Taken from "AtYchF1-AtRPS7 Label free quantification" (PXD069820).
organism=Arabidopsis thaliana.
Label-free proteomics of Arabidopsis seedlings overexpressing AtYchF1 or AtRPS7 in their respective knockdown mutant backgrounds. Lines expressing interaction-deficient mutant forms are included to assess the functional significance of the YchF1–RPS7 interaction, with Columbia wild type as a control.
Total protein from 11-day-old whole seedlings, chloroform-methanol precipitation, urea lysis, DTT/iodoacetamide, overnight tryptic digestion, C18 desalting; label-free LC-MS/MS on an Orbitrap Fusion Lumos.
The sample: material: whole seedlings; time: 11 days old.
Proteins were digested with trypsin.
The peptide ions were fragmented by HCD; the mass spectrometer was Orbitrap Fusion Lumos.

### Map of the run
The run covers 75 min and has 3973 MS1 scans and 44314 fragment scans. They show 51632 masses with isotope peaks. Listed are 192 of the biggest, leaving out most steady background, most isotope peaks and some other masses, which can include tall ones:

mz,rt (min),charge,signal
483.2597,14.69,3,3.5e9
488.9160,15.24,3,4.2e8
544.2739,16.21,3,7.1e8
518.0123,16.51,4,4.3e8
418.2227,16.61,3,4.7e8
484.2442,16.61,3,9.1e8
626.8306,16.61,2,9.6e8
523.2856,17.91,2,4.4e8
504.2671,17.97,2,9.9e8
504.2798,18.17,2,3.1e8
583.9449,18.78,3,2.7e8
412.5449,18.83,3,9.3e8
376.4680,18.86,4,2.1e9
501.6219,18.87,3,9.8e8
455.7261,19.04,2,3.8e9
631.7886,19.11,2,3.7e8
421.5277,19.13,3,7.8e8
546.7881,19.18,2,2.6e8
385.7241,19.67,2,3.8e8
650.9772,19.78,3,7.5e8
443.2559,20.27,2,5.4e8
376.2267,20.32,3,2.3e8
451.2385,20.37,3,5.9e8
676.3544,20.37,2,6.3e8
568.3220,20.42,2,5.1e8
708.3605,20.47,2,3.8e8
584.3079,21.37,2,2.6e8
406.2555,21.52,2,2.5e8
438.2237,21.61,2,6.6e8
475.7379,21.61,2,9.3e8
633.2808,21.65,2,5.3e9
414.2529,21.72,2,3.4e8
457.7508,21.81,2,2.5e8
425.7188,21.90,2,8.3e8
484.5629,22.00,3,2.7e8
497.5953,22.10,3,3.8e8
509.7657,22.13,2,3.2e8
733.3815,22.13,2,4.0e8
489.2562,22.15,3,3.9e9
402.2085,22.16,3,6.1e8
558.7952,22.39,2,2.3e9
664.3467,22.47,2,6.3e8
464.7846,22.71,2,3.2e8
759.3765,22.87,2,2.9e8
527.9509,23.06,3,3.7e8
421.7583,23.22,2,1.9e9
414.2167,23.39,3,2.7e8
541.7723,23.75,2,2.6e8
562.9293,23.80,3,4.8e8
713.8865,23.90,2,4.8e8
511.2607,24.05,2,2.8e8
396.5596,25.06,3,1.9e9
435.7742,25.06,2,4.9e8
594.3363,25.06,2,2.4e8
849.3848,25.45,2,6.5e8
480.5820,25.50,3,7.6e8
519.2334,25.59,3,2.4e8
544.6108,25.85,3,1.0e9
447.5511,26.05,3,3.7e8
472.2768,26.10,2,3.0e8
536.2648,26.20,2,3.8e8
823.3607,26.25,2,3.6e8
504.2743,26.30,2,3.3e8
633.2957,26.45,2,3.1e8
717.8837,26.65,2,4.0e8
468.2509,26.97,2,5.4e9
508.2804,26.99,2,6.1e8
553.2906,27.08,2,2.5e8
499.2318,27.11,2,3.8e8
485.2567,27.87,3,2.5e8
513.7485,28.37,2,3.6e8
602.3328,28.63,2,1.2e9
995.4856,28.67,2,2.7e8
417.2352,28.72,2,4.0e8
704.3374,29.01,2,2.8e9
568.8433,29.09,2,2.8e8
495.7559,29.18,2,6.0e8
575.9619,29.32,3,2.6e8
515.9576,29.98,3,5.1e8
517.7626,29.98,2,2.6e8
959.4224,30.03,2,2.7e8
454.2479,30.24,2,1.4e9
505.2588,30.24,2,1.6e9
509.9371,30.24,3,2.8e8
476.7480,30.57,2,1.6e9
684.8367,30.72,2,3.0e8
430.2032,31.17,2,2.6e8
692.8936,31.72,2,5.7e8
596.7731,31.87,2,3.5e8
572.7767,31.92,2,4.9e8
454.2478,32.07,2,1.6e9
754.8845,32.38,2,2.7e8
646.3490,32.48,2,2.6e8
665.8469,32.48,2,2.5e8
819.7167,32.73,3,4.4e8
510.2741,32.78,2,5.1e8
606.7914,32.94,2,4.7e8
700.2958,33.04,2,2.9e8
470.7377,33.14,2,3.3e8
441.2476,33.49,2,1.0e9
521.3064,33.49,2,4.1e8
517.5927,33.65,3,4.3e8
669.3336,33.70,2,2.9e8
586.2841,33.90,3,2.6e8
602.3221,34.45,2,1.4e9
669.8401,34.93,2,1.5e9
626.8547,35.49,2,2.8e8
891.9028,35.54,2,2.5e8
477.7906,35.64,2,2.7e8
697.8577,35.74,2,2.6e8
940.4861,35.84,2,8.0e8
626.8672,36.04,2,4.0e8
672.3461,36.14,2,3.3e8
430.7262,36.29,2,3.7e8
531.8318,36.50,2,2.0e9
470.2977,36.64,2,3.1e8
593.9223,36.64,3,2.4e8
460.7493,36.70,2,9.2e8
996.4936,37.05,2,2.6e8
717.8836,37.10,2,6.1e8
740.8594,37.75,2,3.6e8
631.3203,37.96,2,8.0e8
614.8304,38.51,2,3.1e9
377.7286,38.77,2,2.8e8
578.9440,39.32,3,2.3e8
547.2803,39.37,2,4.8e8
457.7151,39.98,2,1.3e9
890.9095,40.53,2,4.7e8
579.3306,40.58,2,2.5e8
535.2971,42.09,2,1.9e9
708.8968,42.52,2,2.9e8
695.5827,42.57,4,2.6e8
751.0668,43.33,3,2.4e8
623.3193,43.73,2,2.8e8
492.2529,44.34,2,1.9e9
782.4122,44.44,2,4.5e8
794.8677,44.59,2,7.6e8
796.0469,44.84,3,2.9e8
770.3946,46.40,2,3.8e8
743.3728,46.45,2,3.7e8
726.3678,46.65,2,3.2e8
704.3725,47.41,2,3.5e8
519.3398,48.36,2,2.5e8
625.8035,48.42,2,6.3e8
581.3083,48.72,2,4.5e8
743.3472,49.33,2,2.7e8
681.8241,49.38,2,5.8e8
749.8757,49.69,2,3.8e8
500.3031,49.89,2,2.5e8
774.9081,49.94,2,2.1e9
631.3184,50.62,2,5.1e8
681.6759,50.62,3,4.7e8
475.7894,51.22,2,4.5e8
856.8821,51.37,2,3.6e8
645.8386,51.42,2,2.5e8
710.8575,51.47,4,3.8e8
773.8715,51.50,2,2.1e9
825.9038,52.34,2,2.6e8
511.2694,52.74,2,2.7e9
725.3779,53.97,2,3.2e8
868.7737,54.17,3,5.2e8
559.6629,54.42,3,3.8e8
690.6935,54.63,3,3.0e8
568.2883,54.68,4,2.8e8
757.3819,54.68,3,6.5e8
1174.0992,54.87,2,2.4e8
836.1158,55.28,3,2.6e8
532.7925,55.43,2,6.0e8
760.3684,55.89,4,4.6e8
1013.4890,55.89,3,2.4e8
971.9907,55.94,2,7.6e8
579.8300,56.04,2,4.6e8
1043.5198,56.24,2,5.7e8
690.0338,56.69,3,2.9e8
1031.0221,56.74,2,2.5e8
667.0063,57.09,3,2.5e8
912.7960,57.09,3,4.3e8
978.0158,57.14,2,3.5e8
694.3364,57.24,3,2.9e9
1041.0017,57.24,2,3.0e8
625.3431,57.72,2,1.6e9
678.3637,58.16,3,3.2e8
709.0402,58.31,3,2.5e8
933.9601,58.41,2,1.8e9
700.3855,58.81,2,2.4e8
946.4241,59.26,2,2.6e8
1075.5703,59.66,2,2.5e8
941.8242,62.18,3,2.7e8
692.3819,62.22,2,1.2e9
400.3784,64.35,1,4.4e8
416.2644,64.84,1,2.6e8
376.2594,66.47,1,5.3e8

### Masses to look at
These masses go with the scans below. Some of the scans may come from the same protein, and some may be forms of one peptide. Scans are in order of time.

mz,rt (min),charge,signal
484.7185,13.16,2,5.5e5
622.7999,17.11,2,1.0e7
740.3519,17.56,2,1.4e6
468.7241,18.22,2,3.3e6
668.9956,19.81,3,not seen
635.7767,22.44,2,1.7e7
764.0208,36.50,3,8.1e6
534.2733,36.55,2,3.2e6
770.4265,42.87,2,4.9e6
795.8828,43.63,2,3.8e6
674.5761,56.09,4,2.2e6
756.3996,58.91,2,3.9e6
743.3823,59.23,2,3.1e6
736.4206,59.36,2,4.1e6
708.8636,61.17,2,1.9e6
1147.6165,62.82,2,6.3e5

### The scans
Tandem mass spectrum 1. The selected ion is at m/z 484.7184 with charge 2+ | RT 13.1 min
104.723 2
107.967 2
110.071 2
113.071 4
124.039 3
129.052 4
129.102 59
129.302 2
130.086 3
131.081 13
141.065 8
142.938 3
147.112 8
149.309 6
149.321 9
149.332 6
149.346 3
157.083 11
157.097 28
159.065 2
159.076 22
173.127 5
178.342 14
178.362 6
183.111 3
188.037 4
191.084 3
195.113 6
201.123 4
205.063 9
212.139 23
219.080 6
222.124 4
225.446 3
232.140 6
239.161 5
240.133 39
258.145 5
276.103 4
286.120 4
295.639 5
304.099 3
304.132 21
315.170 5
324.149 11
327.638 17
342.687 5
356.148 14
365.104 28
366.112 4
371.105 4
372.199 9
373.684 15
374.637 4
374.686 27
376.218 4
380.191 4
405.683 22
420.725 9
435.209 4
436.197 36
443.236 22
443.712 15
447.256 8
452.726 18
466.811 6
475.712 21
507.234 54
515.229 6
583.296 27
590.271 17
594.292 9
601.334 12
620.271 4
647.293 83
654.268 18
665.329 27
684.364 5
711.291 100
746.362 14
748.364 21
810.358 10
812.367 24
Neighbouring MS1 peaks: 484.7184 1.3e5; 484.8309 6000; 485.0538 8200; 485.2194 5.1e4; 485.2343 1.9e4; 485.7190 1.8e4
Interpretation: GTVGM(+15.99)AGM(+15.99)GR - near certain, 99%
Assignments:
131.081 → a2+
141.065 → b2-H2O+
159.076 → b2+
232.140 → y2+
240.133 → b3-H2O+
258.145 → b3+
276.103 → internal GM(+15.99)A
295.639 → y6-CH4SO++
304.132 → internal VGM(+15.99)
315.170 → b4+
324.149 → y7-CH4SO++
327.638 → y6++
356.148 → y7++
372.199 → y4-CH4SO+
373.684 → y8-CH4SO++
405.683 → y8++
436.197 → y4+
443.236 → y5-CH4SO+
475.712 → p-H2O++
507.234 → y5+
515.229 → b6-H2O+
590.271 → y6-CH4SO+
647.293 → y7-CH4SO+
654.268 → y6+
711.291 → y7+
746.362 → y8-CH4SO+
810.358 → y8+

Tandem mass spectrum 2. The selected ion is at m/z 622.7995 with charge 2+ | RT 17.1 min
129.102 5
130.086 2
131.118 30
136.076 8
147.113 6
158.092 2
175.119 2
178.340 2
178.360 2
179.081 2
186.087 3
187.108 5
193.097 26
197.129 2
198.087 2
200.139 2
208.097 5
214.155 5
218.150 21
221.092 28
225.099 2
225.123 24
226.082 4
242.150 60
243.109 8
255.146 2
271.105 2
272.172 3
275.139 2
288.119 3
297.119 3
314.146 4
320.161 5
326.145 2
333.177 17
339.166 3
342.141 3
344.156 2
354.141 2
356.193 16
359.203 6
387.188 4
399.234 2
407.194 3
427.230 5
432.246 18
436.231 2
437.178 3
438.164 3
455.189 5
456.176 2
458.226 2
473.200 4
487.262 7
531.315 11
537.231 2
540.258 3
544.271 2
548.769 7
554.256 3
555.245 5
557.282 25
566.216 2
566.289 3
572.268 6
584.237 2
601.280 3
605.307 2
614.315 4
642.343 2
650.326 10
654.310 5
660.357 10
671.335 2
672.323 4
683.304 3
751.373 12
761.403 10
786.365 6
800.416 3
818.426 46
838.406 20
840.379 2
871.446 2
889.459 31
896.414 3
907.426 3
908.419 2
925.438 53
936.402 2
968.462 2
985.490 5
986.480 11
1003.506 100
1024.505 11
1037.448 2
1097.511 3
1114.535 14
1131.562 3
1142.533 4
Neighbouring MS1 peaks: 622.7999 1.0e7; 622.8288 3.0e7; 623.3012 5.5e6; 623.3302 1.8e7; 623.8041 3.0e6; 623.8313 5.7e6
Interpretation: GYVSSTYQSPR - near certain, 99%
Assignments:
136.076 → imm Y
158.092 → y1-NH3+
175.119 → y1+
193.097 → a2+
221.092 → b2+
255.146 → y2-NH3+
272.172 → y2+
320.161 → b3+
359.203 → y3+
407.194 → b4+
487.262 → y4+
650.326 → y5+
751.373 → y6+
838.406 → y7+
907.426 → y8-H2O+
908.419 → y8-NH3+
925.438 → y8+
1024.505 → y9+

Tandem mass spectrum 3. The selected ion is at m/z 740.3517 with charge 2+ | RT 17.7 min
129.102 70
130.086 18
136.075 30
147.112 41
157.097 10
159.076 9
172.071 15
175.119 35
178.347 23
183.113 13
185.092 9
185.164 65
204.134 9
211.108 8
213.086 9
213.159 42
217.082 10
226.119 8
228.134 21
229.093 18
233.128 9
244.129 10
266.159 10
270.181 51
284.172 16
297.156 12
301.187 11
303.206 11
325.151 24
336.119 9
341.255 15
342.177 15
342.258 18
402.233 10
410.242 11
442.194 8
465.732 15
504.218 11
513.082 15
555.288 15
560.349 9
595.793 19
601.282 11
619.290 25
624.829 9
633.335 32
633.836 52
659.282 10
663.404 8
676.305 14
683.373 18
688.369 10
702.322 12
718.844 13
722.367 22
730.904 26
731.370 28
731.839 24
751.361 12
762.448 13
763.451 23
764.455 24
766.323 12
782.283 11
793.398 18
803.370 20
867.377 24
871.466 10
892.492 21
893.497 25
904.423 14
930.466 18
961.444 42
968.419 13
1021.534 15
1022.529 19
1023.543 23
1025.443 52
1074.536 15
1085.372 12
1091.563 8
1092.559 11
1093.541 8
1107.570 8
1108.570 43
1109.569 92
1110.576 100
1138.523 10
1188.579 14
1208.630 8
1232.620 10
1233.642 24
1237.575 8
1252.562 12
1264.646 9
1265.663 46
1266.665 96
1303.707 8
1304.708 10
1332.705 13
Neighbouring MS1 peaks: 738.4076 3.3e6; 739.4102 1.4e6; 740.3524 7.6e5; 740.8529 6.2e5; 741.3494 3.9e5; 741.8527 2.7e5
Interpretation: LNGGLGTTM(+15.99)GC(+57.02)TGPK - near certain, 99%
Assignments:
129.102 → y1-H2O+
130.086 → y1-NH3+
147.112 → y1+
211.108 → b2-NH3+
228.134 → b2+
301.187 → y3+
325.151 → b4-NH3+
342.177 → b4+
402.233 → y4+
504.218 → y10-H2O++
601.282 → y6-H2O+
619.290 → y6+
702.322 → y7-CH4SO+
731.839 → p-NH3++
766.323 → y7+
803.370 → y8-CH4SO+
867.377 → y8+
904.423 → y9-CH4SO+
961.444 → y10-CH4SO+
968.419 → y9+
1025.443 → y10+
1138.523 → y11+
1252.562 → y13+

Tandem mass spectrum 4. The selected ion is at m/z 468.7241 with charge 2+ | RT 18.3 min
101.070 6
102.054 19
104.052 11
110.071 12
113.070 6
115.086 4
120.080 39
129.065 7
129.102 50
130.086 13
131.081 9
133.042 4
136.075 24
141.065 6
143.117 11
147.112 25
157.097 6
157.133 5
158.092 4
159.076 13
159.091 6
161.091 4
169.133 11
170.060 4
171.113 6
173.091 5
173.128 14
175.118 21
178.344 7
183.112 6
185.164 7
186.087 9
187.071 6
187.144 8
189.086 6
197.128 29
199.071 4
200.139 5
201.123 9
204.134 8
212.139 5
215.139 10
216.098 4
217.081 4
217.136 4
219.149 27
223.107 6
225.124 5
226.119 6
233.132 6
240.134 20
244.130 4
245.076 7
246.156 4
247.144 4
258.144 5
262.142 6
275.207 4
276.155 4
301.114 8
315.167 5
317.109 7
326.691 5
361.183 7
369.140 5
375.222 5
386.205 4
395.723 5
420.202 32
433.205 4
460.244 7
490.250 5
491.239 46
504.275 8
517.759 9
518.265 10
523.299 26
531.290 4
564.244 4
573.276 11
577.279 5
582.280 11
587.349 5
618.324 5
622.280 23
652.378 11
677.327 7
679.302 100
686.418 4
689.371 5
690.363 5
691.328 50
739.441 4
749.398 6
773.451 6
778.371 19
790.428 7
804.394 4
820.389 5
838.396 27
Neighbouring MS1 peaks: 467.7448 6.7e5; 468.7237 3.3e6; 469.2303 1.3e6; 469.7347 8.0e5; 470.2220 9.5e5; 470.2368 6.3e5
Relative to scan 1, this peptide measures about 31.99 Da lighter. Recurring here: that scan's b2+, b3+ and b4+. Shifted by that mass: scan 1's y6+ to 622.280, y7+ to 679.302, y8+ to 778.371.
Interpretation: GTVGMAGMGR - near certain, 99%
Assignments:
104.052 → imm M
131.081 → a2+
141.065 → b2-H2O+
158.092 → y1-NH3+
159.076 → b2+
175.118 → y1+
240.134 → b3-H2O+
258.144 → b3+
315.167 → b4+
420.202 → y4+
491.239 → y5+
622.280 → y6+
679.302 → y7+
778.371 → y8+

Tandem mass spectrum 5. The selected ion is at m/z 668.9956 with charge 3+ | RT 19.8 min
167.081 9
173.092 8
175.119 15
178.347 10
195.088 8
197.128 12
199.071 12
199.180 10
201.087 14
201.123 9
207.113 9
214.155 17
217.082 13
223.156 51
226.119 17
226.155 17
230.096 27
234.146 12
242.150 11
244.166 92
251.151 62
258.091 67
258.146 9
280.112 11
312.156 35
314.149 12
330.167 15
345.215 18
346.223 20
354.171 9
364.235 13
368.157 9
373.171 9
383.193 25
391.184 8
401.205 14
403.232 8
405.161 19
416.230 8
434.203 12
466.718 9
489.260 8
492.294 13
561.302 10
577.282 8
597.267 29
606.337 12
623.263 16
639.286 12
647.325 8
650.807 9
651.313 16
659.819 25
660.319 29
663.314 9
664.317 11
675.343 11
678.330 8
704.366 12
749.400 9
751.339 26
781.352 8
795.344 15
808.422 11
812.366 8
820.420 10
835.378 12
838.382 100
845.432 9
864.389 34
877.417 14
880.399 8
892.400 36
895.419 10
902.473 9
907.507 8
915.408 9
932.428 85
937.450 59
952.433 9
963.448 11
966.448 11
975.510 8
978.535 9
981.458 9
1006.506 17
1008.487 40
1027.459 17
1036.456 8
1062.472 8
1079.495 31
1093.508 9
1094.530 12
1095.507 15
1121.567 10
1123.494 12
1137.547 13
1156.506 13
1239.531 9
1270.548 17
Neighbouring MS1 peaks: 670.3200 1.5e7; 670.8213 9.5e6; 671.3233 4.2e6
Interpretation: HLIQNKNEYC(+57.02)MEVTPK isolated at M+1 - near certain, 99%
Assignments:
223.156 → a2+
226.155 → y2-H2O+
244.166 → y2+
251.151 → b2+
312.156 → internal EVT-H2O
330.167 → internal EVT
345.215 → y3+
346.223 → b3-H2O+
364.235 → b3+
416.230 → b7-NH3++
489.260 → b8++
492.294 → b4+
606.337 → b5+
650.807 → b10++
651.313 → b10++ isotope
704.366 → y6+
812.366 → y13-NH3++
864.389 → y7+
877.417 → y14++
1027.459 → y8+
1156.506 → y9+
1270.548 → y10+

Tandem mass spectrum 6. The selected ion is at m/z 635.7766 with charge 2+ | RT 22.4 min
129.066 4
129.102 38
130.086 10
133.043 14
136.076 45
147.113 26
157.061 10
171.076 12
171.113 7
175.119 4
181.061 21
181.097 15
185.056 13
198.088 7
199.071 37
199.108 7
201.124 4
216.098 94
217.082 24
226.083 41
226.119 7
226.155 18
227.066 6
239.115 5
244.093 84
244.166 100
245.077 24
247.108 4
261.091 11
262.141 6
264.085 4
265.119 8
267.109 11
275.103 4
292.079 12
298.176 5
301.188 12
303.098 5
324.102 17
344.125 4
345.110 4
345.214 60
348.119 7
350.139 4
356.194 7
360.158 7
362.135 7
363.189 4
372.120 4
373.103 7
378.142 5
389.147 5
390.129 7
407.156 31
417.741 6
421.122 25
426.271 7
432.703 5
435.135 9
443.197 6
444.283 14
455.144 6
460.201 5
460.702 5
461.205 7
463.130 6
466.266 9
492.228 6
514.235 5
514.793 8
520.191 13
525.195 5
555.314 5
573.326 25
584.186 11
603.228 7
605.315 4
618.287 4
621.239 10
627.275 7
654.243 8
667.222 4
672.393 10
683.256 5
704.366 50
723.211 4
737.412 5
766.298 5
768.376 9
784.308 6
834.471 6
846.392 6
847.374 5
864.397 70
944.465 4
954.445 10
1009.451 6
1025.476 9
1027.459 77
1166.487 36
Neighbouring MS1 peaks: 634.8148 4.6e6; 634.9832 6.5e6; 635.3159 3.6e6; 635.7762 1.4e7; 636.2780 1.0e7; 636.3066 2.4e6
Interpretation: NEYC(+57.02)MEVTPK - near certain, 99%
Assignments:
129.102 → y1-H2O+
130.086 → y1-NH3+
133.043 → imm C(cam)
136.076 → imm Y
147.113 → y1+
171.113 → internal TP-CO
181.097 → internal TP-H2O
199.108 → internal TP
201.124 → internal VT
216.098 → a2+
226.083 → b2-H2O+
226.155 → y2-H2O+
227.066 → b2-NH3+
244.093 → b2+
244.166 → y2+
261.091 → internal ME
264.085 → internal C(+57.02)M-CO
292.079 → internal C(+57.02)M
298.176 → internal VTP
324.102 → internal YC(+57.02)
345.214 → y3+
360.158 → internal MEV
389.147 → b3-H2O+
390.129 → b3-NH3+
407.156 → b3+
421.122 → internal C(+57.02)ME
426.271 → y4-H2O+
432.703 → y7++
444.283 → y4+
455.144 → internal YC(+57.02)M
461.205 → internal MEVT
514.235 → y8++
520.191 → internal C(+57.02)MEV
555.314 → y5-H2O+
573.326 → y5+
584.186 → internal EYC(+57.02)M
704.366 → y6+
846.392 → y7-H2O+
847.374 → y7-NH3+
864.397 → y7+
1009.451 → y8-H2O+
1027.459 → y8+
Apparently also in the isolation window: DEAGEYLEESK, charge 2, m/z 635.28; its peaks: b2+ 245.077, y3+ 363.189, y4+ 492.228, y5+ 605.315, y6+ 768.376, y8+ 954.445, y9+ 1025.476

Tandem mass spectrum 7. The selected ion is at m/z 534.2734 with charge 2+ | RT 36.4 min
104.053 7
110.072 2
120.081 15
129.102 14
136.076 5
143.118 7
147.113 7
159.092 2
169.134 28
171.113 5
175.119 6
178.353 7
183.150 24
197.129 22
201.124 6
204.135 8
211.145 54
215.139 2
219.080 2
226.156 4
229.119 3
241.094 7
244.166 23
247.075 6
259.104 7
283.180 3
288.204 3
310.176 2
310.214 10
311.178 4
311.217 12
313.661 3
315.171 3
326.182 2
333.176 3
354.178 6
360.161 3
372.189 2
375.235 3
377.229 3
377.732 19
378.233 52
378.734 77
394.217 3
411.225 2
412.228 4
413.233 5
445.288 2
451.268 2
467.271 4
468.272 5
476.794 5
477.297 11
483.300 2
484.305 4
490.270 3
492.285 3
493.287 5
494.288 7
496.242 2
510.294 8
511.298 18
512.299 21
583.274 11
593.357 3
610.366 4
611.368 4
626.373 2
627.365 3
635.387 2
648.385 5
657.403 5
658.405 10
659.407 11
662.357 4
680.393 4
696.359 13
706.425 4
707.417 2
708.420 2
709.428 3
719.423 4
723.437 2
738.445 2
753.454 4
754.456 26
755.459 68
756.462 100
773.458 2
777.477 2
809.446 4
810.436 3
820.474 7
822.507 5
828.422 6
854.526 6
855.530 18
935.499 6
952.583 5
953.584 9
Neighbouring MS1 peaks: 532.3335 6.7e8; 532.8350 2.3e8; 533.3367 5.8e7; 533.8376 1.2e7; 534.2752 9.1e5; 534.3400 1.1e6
Interpretation: (+43.01)-GGTLISYEGK - long shot, 30%
Assignments:
129.102 → y1-H2O+
136.076 → imm Y
147.113 → y1+
204.135 → y2+
241.094 → b3-H2O+
259.104 → b3+
315.171 → y3-H2O+
333.176 → y3+
354.178 → b4-H2O+
372.189 → b4+
496.242 → y4+
583.274 → y5+
696.359 → y6+
809.446 → y7+

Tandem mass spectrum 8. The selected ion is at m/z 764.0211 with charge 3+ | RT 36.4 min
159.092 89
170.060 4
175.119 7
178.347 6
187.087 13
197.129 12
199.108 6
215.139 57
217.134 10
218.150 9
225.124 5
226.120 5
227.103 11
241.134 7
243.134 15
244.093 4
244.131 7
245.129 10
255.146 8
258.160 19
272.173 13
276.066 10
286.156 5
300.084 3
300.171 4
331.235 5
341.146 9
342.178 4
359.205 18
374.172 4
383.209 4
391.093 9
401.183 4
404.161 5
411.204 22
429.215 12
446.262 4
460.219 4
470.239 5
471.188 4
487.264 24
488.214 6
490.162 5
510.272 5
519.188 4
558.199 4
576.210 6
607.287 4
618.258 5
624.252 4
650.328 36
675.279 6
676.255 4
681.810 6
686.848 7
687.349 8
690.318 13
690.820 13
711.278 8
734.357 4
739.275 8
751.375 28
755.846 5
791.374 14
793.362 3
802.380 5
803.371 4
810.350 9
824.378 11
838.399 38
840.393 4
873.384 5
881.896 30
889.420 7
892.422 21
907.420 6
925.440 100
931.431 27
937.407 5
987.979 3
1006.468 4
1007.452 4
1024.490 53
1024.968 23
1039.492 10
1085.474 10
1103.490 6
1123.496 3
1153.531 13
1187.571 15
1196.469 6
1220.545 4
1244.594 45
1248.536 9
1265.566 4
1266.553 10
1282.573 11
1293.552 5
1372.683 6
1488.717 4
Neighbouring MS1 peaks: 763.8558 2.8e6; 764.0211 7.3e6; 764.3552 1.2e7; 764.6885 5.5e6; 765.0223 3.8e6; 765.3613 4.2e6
Relative to scan 2, this peptide measures about 1045.46 Da heavier. Recurring here: that scan's y1+, y2+, y3+, y4+, y5+, y6+ and y8+. Shifted by that mass: that scan's b2+ to 1266.553 (b10+ here).
Interpretation: ELWVDC(+57.02)DKGYVSSTYQSPR - near certain, 99%
Assignments:
159.092 → imm W
175.119 → y1+
215.139 → a2+
225.124 → b2-H2O+
243.134 → b2+
244.131 → internal DK
255.146 → y2-NH3+
258.160 → internal WV-CO
272.173 → y2+
276.066 → internal DC(+57.02)
286.156 → internal WV
300.171 → internal LW
342.178 → y3-NH3+
359.205 → y3+
391.093 → internal DC(+57.02)D
401.183 → internal WVD
404.161 → internal C(+57.02)DK
411.204 → b3-H2O+
429.215 → b3+
470.239 → y4-NH3+
487.264 → y4+
490.162 → internal VDC(+57.02)D
510.272 → b4-H2O+
519.188 → internal DC(+57.02)DK
650.328 → y5+
686.848 → y12++
687.349 → y12++ isotope
751.375 → y6+
824.378 → y14++
873.384 → y15-NH3++
881.896 → y15++
925.440 → y8+
931.431 → y16++
1085.474 → b9-H2O+
1103.490 → b9+
1187.571 → y10+
1244.594 → y11+
1248.536 → b10-H2O+
1266.553 → b10+
1372.683 → y12+
Apparently also in the isolation window: FPENFTGC(+57.02)QDLAK, charge 2, m/z 763.85; its peaks: y2+ 218.150, b2+ 245.129, y3+ 331.235, b3+ 374.172, y4+ 446.262, b4+ 488.214, y6+ 734.357, y7+ 791.374, y8+ 892.422, y9+ 1039.492, y10+ 1153.531, b10+ 1196.469, y11+ 1282.573

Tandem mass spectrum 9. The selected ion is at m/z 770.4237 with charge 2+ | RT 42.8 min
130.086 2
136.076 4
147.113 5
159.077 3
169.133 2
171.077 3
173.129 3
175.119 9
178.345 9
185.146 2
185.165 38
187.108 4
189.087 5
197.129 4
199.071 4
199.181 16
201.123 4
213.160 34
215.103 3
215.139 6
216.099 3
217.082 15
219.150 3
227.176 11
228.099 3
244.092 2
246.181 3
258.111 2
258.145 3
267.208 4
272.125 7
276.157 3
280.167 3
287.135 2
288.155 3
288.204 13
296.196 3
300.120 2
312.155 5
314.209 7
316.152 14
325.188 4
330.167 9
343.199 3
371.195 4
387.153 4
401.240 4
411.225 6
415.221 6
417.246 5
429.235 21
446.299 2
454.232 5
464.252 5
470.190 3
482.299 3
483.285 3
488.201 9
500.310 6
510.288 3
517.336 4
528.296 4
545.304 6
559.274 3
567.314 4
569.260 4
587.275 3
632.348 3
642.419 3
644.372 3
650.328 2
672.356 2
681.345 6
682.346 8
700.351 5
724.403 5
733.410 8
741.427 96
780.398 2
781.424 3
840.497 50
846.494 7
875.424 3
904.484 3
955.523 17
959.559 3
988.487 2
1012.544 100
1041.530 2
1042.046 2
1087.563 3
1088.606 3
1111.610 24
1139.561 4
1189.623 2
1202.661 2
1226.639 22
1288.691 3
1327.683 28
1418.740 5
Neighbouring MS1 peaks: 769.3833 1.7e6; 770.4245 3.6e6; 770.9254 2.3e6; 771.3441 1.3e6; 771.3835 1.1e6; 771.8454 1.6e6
Interpretation: VLTDVGDVPVQEIR - near certain, 99%
Assignments:
169.133 → internal VP-CO
175.119 → y1+
185.165 → a2+
187.108 → internal DV-CO
189.087 → internal TD-CO
197.129 → internal VP
199.071 → internal TD-H2O
213.160 → b2+
215.103 → internal DV
215.139 → internal LT
217.082 → internal TD
258.111 → internal QE
272.125 → internal DVG
288.204 → y2+
296.196 → b3-H2O+
312.155 → internal DVP
314.209 → b3+
316.152 → internal TDV
325.188 → internal PVQ
330.167 → internal LTD
371.195 → internal QEI
387.153 → internal DVGD
401.240 → a4+
411.225 → b4-H2O+
417.246 → y3+
429.235 → b4+
454.232 → internal PVQE
510.288 → b5-H2O+
545.304 → y4+
567.314 → b6-H2O+
644.372 → y5+
672.356 → a7+
682.346 → b7-H2O+
700.351 → b7+
724.403 → y6-NH3+
741.427 → y6+
840.497 → y7+
955.523 → y8+
1012.544 → y9+
1111.610 → y10+
1226.639 → y11+
1327.683 → y12+
Apparently also in the isolation window: ASSEETSSIDTNELITDLKEK, charge 3, m/z 770.71; its peaks: y1+ 147.113, b2+ 159.077, y2+ 276.157, y4+ 517.336, y6+ 733.410, y7+ 846.494, y10+ 1202.661, y12+ 1418.740

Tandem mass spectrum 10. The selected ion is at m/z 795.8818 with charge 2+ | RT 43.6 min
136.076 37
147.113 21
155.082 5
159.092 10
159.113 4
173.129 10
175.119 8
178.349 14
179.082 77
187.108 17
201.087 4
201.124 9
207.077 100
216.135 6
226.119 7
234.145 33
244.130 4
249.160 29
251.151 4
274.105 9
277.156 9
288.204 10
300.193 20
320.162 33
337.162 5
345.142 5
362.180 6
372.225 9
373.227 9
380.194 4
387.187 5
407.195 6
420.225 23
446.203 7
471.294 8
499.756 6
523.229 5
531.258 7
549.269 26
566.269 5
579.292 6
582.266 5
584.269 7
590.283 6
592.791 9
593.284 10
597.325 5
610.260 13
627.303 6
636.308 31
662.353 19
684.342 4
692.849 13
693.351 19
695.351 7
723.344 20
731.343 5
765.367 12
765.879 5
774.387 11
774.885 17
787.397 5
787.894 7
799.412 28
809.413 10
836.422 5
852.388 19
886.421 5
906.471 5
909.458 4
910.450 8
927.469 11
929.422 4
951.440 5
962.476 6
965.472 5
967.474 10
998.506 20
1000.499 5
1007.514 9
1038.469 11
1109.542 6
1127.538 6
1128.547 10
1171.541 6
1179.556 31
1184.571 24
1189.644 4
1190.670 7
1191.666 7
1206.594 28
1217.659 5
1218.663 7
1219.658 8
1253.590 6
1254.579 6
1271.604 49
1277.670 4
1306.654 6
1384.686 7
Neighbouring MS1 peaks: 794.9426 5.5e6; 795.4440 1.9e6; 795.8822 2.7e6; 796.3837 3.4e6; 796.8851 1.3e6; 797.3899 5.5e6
Interpretation: (+43.01)-YLSGEAQHIEWSK - very likely, 85%
Assignments:
136.076 → imm Y
147.113 → y1+
159.092 → imm W
173.129 → internal LS-CO
179.082 → a1+
201.087 → internal EA
201.124 → internal LS
207.077 → b1+
216.135 → y2-H2O+
234.145 → y2+
251.151 → internal HI
274.105 → internal SGE
320.162 → b2+
337.162 → internal AQH
345.142 → internal SGEA
380.194 → internal HIE
387.187 → internal LSGE
407.195 → b3+
420.225 → y3+
446.203 → b4-H2O+
499.756 → y8++
531.258 → y4-H2O+
549.269 → y4+
566.269 → internal HIEW
592.791 → y10++
627.303 → y11-H2O++
636.308 → y11++
662.353 → y5+
684.342 → y12-NH3++
692.849 → y12++
693.351 → y12++ isotope
799.412 → y6+
909.458 → y7-H2O+
910.450 → y7-NH3+
927.469 → y7+
929.422 → b8+
998.506 → y8+
1109.542 → y9-H2O+
1171.541 → b10+
1184.571 → y10+
1253.590 → y11-H2O+
1254.579 → y11-NH3+
1271.604 → y11+
1384.686 → y12+

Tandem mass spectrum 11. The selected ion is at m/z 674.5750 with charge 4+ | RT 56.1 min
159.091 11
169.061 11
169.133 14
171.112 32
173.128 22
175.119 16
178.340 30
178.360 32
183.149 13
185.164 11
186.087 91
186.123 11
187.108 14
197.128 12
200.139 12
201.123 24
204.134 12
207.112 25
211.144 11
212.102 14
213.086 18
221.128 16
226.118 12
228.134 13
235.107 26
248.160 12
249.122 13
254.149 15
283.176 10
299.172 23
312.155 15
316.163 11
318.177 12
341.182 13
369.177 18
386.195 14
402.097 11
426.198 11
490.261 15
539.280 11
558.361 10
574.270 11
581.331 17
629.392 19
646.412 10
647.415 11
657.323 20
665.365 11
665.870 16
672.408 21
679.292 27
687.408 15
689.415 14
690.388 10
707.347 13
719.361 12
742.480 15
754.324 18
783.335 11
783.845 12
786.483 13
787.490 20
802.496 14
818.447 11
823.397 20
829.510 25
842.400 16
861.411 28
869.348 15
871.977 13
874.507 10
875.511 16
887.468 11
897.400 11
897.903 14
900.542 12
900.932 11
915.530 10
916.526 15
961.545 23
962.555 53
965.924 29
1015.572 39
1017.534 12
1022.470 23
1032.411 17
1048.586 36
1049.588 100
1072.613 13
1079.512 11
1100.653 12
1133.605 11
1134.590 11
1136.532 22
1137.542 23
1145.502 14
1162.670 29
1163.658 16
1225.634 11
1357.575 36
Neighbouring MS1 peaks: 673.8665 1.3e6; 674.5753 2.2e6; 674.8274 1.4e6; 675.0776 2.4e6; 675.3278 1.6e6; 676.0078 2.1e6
Interpretation: LGGPVDILHLDAHPDIYDC(+57.02)FEGNK - near certain, 98%
Assignments:
171.112 → b2+
200.139 → a3+
228.134 → b3+
318.177 → y3+
539.280 → b6+
679.292 → y11++
754.324 → y6+
783.335 → y13++
823.397 → y21+++
842.400 → y22+++
861.411 → y23+++
869.348 → y7+
897.400 → y15++
897.903 → y15++ isotope
965.924 → y16++
1022.470 → y17++
1032.411 → y8+
1136.532 → y19++
1145.502 → y9+
1357.575 → y11+

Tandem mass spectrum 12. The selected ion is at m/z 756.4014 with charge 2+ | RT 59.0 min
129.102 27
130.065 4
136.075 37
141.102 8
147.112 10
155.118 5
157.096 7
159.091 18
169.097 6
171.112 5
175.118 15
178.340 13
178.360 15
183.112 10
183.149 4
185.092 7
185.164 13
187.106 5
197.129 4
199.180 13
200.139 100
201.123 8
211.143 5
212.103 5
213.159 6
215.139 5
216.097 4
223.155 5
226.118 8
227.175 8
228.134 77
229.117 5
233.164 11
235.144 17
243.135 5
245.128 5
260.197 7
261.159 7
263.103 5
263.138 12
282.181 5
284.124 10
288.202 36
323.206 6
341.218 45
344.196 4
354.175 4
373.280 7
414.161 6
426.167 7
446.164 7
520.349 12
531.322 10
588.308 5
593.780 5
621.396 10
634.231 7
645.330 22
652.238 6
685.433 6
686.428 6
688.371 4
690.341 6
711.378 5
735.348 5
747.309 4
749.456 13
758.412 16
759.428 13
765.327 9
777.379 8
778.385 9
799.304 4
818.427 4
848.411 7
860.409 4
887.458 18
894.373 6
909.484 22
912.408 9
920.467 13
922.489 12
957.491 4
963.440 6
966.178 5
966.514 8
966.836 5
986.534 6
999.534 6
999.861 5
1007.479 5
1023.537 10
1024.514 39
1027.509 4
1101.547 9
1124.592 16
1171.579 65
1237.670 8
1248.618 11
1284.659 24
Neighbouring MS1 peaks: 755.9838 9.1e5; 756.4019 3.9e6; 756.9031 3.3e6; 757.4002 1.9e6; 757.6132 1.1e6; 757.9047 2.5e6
Interpretation: NLIFDC(+57.02)GATFLLK - near certain, 99%
Assignments:
129.102 → y1-H2O+
147.112 → y1+
200.139 → a2+
228.134 → b2+
260.197 → y2+
323.206 → b3-H2O+
341.218 → b3+
373.280 → y3+
520.349 → y4+
621.396 → y5+
749.456 → y7+
909.484 → y8+
1007.479 → y9-NH3+
1024.514 → y9+
1171.579 → y10+
1284.659 → y11+

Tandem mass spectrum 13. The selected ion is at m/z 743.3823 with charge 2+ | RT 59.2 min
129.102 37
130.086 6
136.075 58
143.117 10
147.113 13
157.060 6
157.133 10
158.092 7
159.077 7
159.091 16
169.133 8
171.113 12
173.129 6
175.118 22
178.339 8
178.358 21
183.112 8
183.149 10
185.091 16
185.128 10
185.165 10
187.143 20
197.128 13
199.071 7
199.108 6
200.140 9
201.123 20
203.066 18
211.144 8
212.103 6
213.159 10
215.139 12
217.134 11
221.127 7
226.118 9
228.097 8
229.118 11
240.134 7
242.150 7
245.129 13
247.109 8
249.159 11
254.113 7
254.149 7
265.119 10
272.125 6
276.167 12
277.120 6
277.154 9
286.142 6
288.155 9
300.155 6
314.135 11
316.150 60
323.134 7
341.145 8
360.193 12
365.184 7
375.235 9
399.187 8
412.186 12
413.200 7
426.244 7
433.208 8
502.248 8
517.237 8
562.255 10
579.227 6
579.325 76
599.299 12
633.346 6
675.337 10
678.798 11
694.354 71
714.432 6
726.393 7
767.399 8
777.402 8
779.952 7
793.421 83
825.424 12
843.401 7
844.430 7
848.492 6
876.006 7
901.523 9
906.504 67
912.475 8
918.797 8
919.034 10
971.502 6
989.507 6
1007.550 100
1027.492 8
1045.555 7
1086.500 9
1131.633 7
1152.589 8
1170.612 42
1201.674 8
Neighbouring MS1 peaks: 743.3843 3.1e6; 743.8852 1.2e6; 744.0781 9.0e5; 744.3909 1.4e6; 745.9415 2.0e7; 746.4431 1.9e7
Interpretation: SDLYTLVDGFVTR - near certain, 99%
Assignments:
136.075 → imm Y
158.092 → y1-NH3+
173.129 → internal VT-CO
175.118 → y1+
183.112 → internal VT-H2O
185.165 → internal LV-CO
187.143 → internal TL-CO
197.128 → internal TL-H2O
201.123 → internal VT
203.066 → b2+
213.159 → internal LV
215.139 → internal TL
229.118 → internal DL
247.109 → internal YT-H2O
249.159 → internal LY-CO
265.119 → internal YT
272.125 → internal VDG
276.167 → y2+
277.154 → internal LY
288.155 → a3+
316.150 → b3+
375.235 → y3+
562.255 → b5-H2O+
579.325 → y5+
633.346 → y11-H2O++
675.337 → b6-H2O+
694.354 → y6+
793.421 → y7+
906.504 → y8+
1007.550 → y9+
1170.612 → y10+

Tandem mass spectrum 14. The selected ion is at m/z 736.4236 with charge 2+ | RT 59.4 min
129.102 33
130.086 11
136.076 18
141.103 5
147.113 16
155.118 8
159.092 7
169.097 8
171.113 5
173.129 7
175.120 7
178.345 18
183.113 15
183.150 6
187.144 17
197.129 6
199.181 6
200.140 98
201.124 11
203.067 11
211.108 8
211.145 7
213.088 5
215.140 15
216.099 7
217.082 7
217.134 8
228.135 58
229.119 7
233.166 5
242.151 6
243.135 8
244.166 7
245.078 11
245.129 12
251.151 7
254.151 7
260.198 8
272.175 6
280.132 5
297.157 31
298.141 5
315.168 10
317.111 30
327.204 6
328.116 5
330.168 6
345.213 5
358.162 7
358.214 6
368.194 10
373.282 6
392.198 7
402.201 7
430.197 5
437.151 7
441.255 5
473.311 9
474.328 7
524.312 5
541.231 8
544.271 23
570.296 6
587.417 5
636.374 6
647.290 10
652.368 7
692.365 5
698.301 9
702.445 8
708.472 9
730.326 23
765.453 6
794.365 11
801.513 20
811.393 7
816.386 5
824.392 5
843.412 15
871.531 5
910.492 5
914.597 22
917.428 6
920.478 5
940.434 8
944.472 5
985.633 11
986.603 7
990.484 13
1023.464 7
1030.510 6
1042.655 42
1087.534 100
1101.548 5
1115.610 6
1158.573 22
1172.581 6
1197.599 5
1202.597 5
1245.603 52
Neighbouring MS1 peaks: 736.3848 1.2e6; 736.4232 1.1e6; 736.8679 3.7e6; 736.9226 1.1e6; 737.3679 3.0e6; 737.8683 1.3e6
Interpretation: SDNLGAIVDLTILK - near certain, 99%
Assignments:
129.102 → y1-H2O+
130.086 → y1-NH3+
147.113 → y1+
203.067 → b2+
260.198 → y2+
317.111 → b3+
373.282 → y3+
402.201 → a4+
430.197 → b4+
474.328 → y4+
541.231 → b6-NH3+
587.417 → y5+
702.445 → y6+
801.513 → y7+
914.597 → y8+
985.633 → y9+
1042.655 → y10+

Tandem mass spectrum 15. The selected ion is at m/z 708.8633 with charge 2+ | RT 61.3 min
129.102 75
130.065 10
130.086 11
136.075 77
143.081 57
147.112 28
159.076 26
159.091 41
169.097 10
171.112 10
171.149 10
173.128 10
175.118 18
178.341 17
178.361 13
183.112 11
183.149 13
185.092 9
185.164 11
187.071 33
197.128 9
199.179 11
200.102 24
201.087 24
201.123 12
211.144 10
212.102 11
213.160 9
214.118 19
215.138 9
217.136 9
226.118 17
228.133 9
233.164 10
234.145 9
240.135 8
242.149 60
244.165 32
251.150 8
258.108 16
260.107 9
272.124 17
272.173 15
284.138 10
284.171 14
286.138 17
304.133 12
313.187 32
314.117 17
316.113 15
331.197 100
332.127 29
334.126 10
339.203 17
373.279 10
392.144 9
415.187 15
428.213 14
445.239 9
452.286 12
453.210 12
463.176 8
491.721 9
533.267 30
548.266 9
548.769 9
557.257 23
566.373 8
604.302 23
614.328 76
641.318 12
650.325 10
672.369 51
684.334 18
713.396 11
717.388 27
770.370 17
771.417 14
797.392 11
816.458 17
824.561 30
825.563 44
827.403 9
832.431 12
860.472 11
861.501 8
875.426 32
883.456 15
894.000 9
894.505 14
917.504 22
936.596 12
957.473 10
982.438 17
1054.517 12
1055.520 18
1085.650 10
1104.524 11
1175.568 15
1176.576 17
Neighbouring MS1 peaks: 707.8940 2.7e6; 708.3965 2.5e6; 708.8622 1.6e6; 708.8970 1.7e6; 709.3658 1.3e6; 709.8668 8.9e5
Interpretation: (+43.01)-VVADEFVPWPSK - very likely, 90%
Assignments:
129.102 → y1-H2O+
130.086 → y1-NH3+
143.081 → b1+
147.112 → y1+
159.091 → imm W
234.145 → y2+
242.149 → b2+
286.138 → internal VAD
313.187 → b3+
316.113 → internal ADE
331.197 → y3+
392.144 → internal DEF
428.213 → b4+
557.257 → b5+
614.328 → y5+
713.396 → y6+
860.472 → y7+
1104.524 → y9+
1175.568 → y10+
1176.576 → y10+ isotope

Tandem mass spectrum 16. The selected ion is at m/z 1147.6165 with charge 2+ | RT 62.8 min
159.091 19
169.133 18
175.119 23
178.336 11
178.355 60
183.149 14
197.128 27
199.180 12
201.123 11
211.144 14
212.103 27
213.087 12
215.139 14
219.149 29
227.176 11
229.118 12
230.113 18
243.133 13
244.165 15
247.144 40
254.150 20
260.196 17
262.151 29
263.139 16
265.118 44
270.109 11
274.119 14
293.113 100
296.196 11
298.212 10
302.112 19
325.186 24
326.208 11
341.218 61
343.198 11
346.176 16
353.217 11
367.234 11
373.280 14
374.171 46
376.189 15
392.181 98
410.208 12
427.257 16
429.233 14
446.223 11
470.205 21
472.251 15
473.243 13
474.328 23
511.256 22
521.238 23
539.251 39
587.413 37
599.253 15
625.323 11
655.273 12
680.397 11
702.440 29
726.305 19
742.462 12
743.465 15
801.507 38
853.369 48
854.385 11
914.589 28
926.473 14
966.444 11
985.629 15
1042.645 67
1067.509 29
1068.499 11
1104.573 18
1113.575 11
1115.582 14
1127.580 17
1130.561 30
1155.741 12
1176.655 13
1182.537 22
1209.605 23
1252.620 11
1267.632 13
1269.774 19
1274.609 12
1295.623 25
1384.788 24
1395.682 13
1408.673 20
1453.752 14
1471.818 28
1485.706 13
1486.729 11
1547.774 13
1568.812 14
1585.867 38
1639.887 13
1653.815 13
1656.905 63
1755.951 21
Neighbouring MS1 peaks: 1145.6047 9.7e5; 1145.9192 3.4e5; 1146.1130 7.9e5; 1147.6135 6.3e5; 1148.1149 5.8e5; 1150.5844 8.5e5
Compared with scan 14, this peptide measures about 822.39 Da heavier. The peaks in common include scan 14's y3+, y4+, y5+, y6+, y7+, y8+, y9+ and y10+.
Interpretation: EYVFVANSDNLGAIVDLTILK - near certain, 99%
Assignments:
260.196 → y2+
265.118 → a2+
293.113 → b2+
341.218 → internal GAIV
373.280 → y3+
374.171 → b3-H2O+
392.181 → b3+
410.208 → internal YVF
429.233 → internal VDLT
474.328 → y4+
511.256 → a4+
521.238 → b4-H2O+
539.251 → b4+
587.413 → y5+
702.440 → y6+
801.507 → y7+
914.589 → y8+
985.629 → y9+
1042.645 → y10+
1155.741 → y11+
1269.774 → y12+
1384.788 → y13+
1471.818 → y14+
1585.867 → y15+
1639.887 → y16-NH3+
1656.905 → y16+
1755.951 → y17+

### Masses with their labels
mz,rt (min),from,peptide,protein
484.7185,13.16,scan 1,GTVGM(+15.99)AGM(+15.99)GR,Peptidase A1 domain-containing protein (A0A5S9SDS5)
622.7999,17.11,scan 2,GYVSSTYQSPR,Peptidase A1 domain-containing protein (A0A5S9SDS5)
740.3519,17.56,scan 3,LNGGLGTTM(+15.99)GC(+57.02)TGPK,UGP2 (or a close relative)
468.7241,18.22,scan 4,GTVGMAGMGR,Peptidase A1 domain-containing protein (A0A5S9SDS5)
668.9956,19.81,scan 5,HLIQNKNEYC(+57.02)MEVTPK isolated at M+1,UGP2 (or a close relative)
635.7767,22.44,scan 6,NEYC(+57.02)MEVTPK,UGP2 (or a close relative)
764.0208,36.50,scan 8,ELWVDC(+57.02)DKGYVSSTYQSPR,Peptidase A1 domain-containing protein (A0A5S9SDS5)
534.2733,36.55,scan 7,(+43.01)-GGTLISYEGK (only a guess),"UGP2 (or a close relative), if the peptide is right"
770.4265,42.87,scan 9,VLTDVGDVPVQEIR,ARGAH1
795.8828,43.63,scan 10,(+43.01)-YLSGEAQHIEWSK,UGP2 (or a close relative)
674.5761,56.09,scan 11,LGGPVDILHLDAHPDIYDC(+57.02)FEGNK,ARGAH1
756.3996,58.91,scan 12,NLIFDC(+57.02)GATFLLK,Peptidase A1 domain-containing protein (A0A5S9SDS5)
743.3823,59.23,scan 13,SDLYTLVDGFVTR,UGP2 (or a close relative)
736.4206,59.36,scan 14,SDNLGAIVDLTILK,UGP2
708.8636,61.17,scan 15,(+43.01)-VVADEFVPWPSK,UGP2 (or a close relative)
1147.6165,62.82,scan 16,EYVFVANSDNLGAIVDLTILK,UGP2

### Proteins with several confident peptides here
- Scans 1, 2, 4, 8 and 12: 4 peptides of Peptidase A1 domain-containing protein (C24_LOCUS274, A0A5S9SDS5). These scans cover residues 67-85, 155-167 and 172-181 of its 433 residues.
- Scans 3, 5, 6, 10, 13, 14, 15 and 16: 8 peptides of UTP--glucose-1-phosphate uridylyltransferase 2 (UGP2, Q9M9P3). These scans cover residues 36-48, 85-99, 168-179, 214-250 and 370-382 of its 469 residues. 6 of the peptides could also come from a close relative. Scan 7 may belong here too.
- Scans 9 and 11: 2 peptides of Arginase 1, mitochondrial (ARGAH1, P46637). These scans cover residues 113-126 and 175-198 of its 342 residues.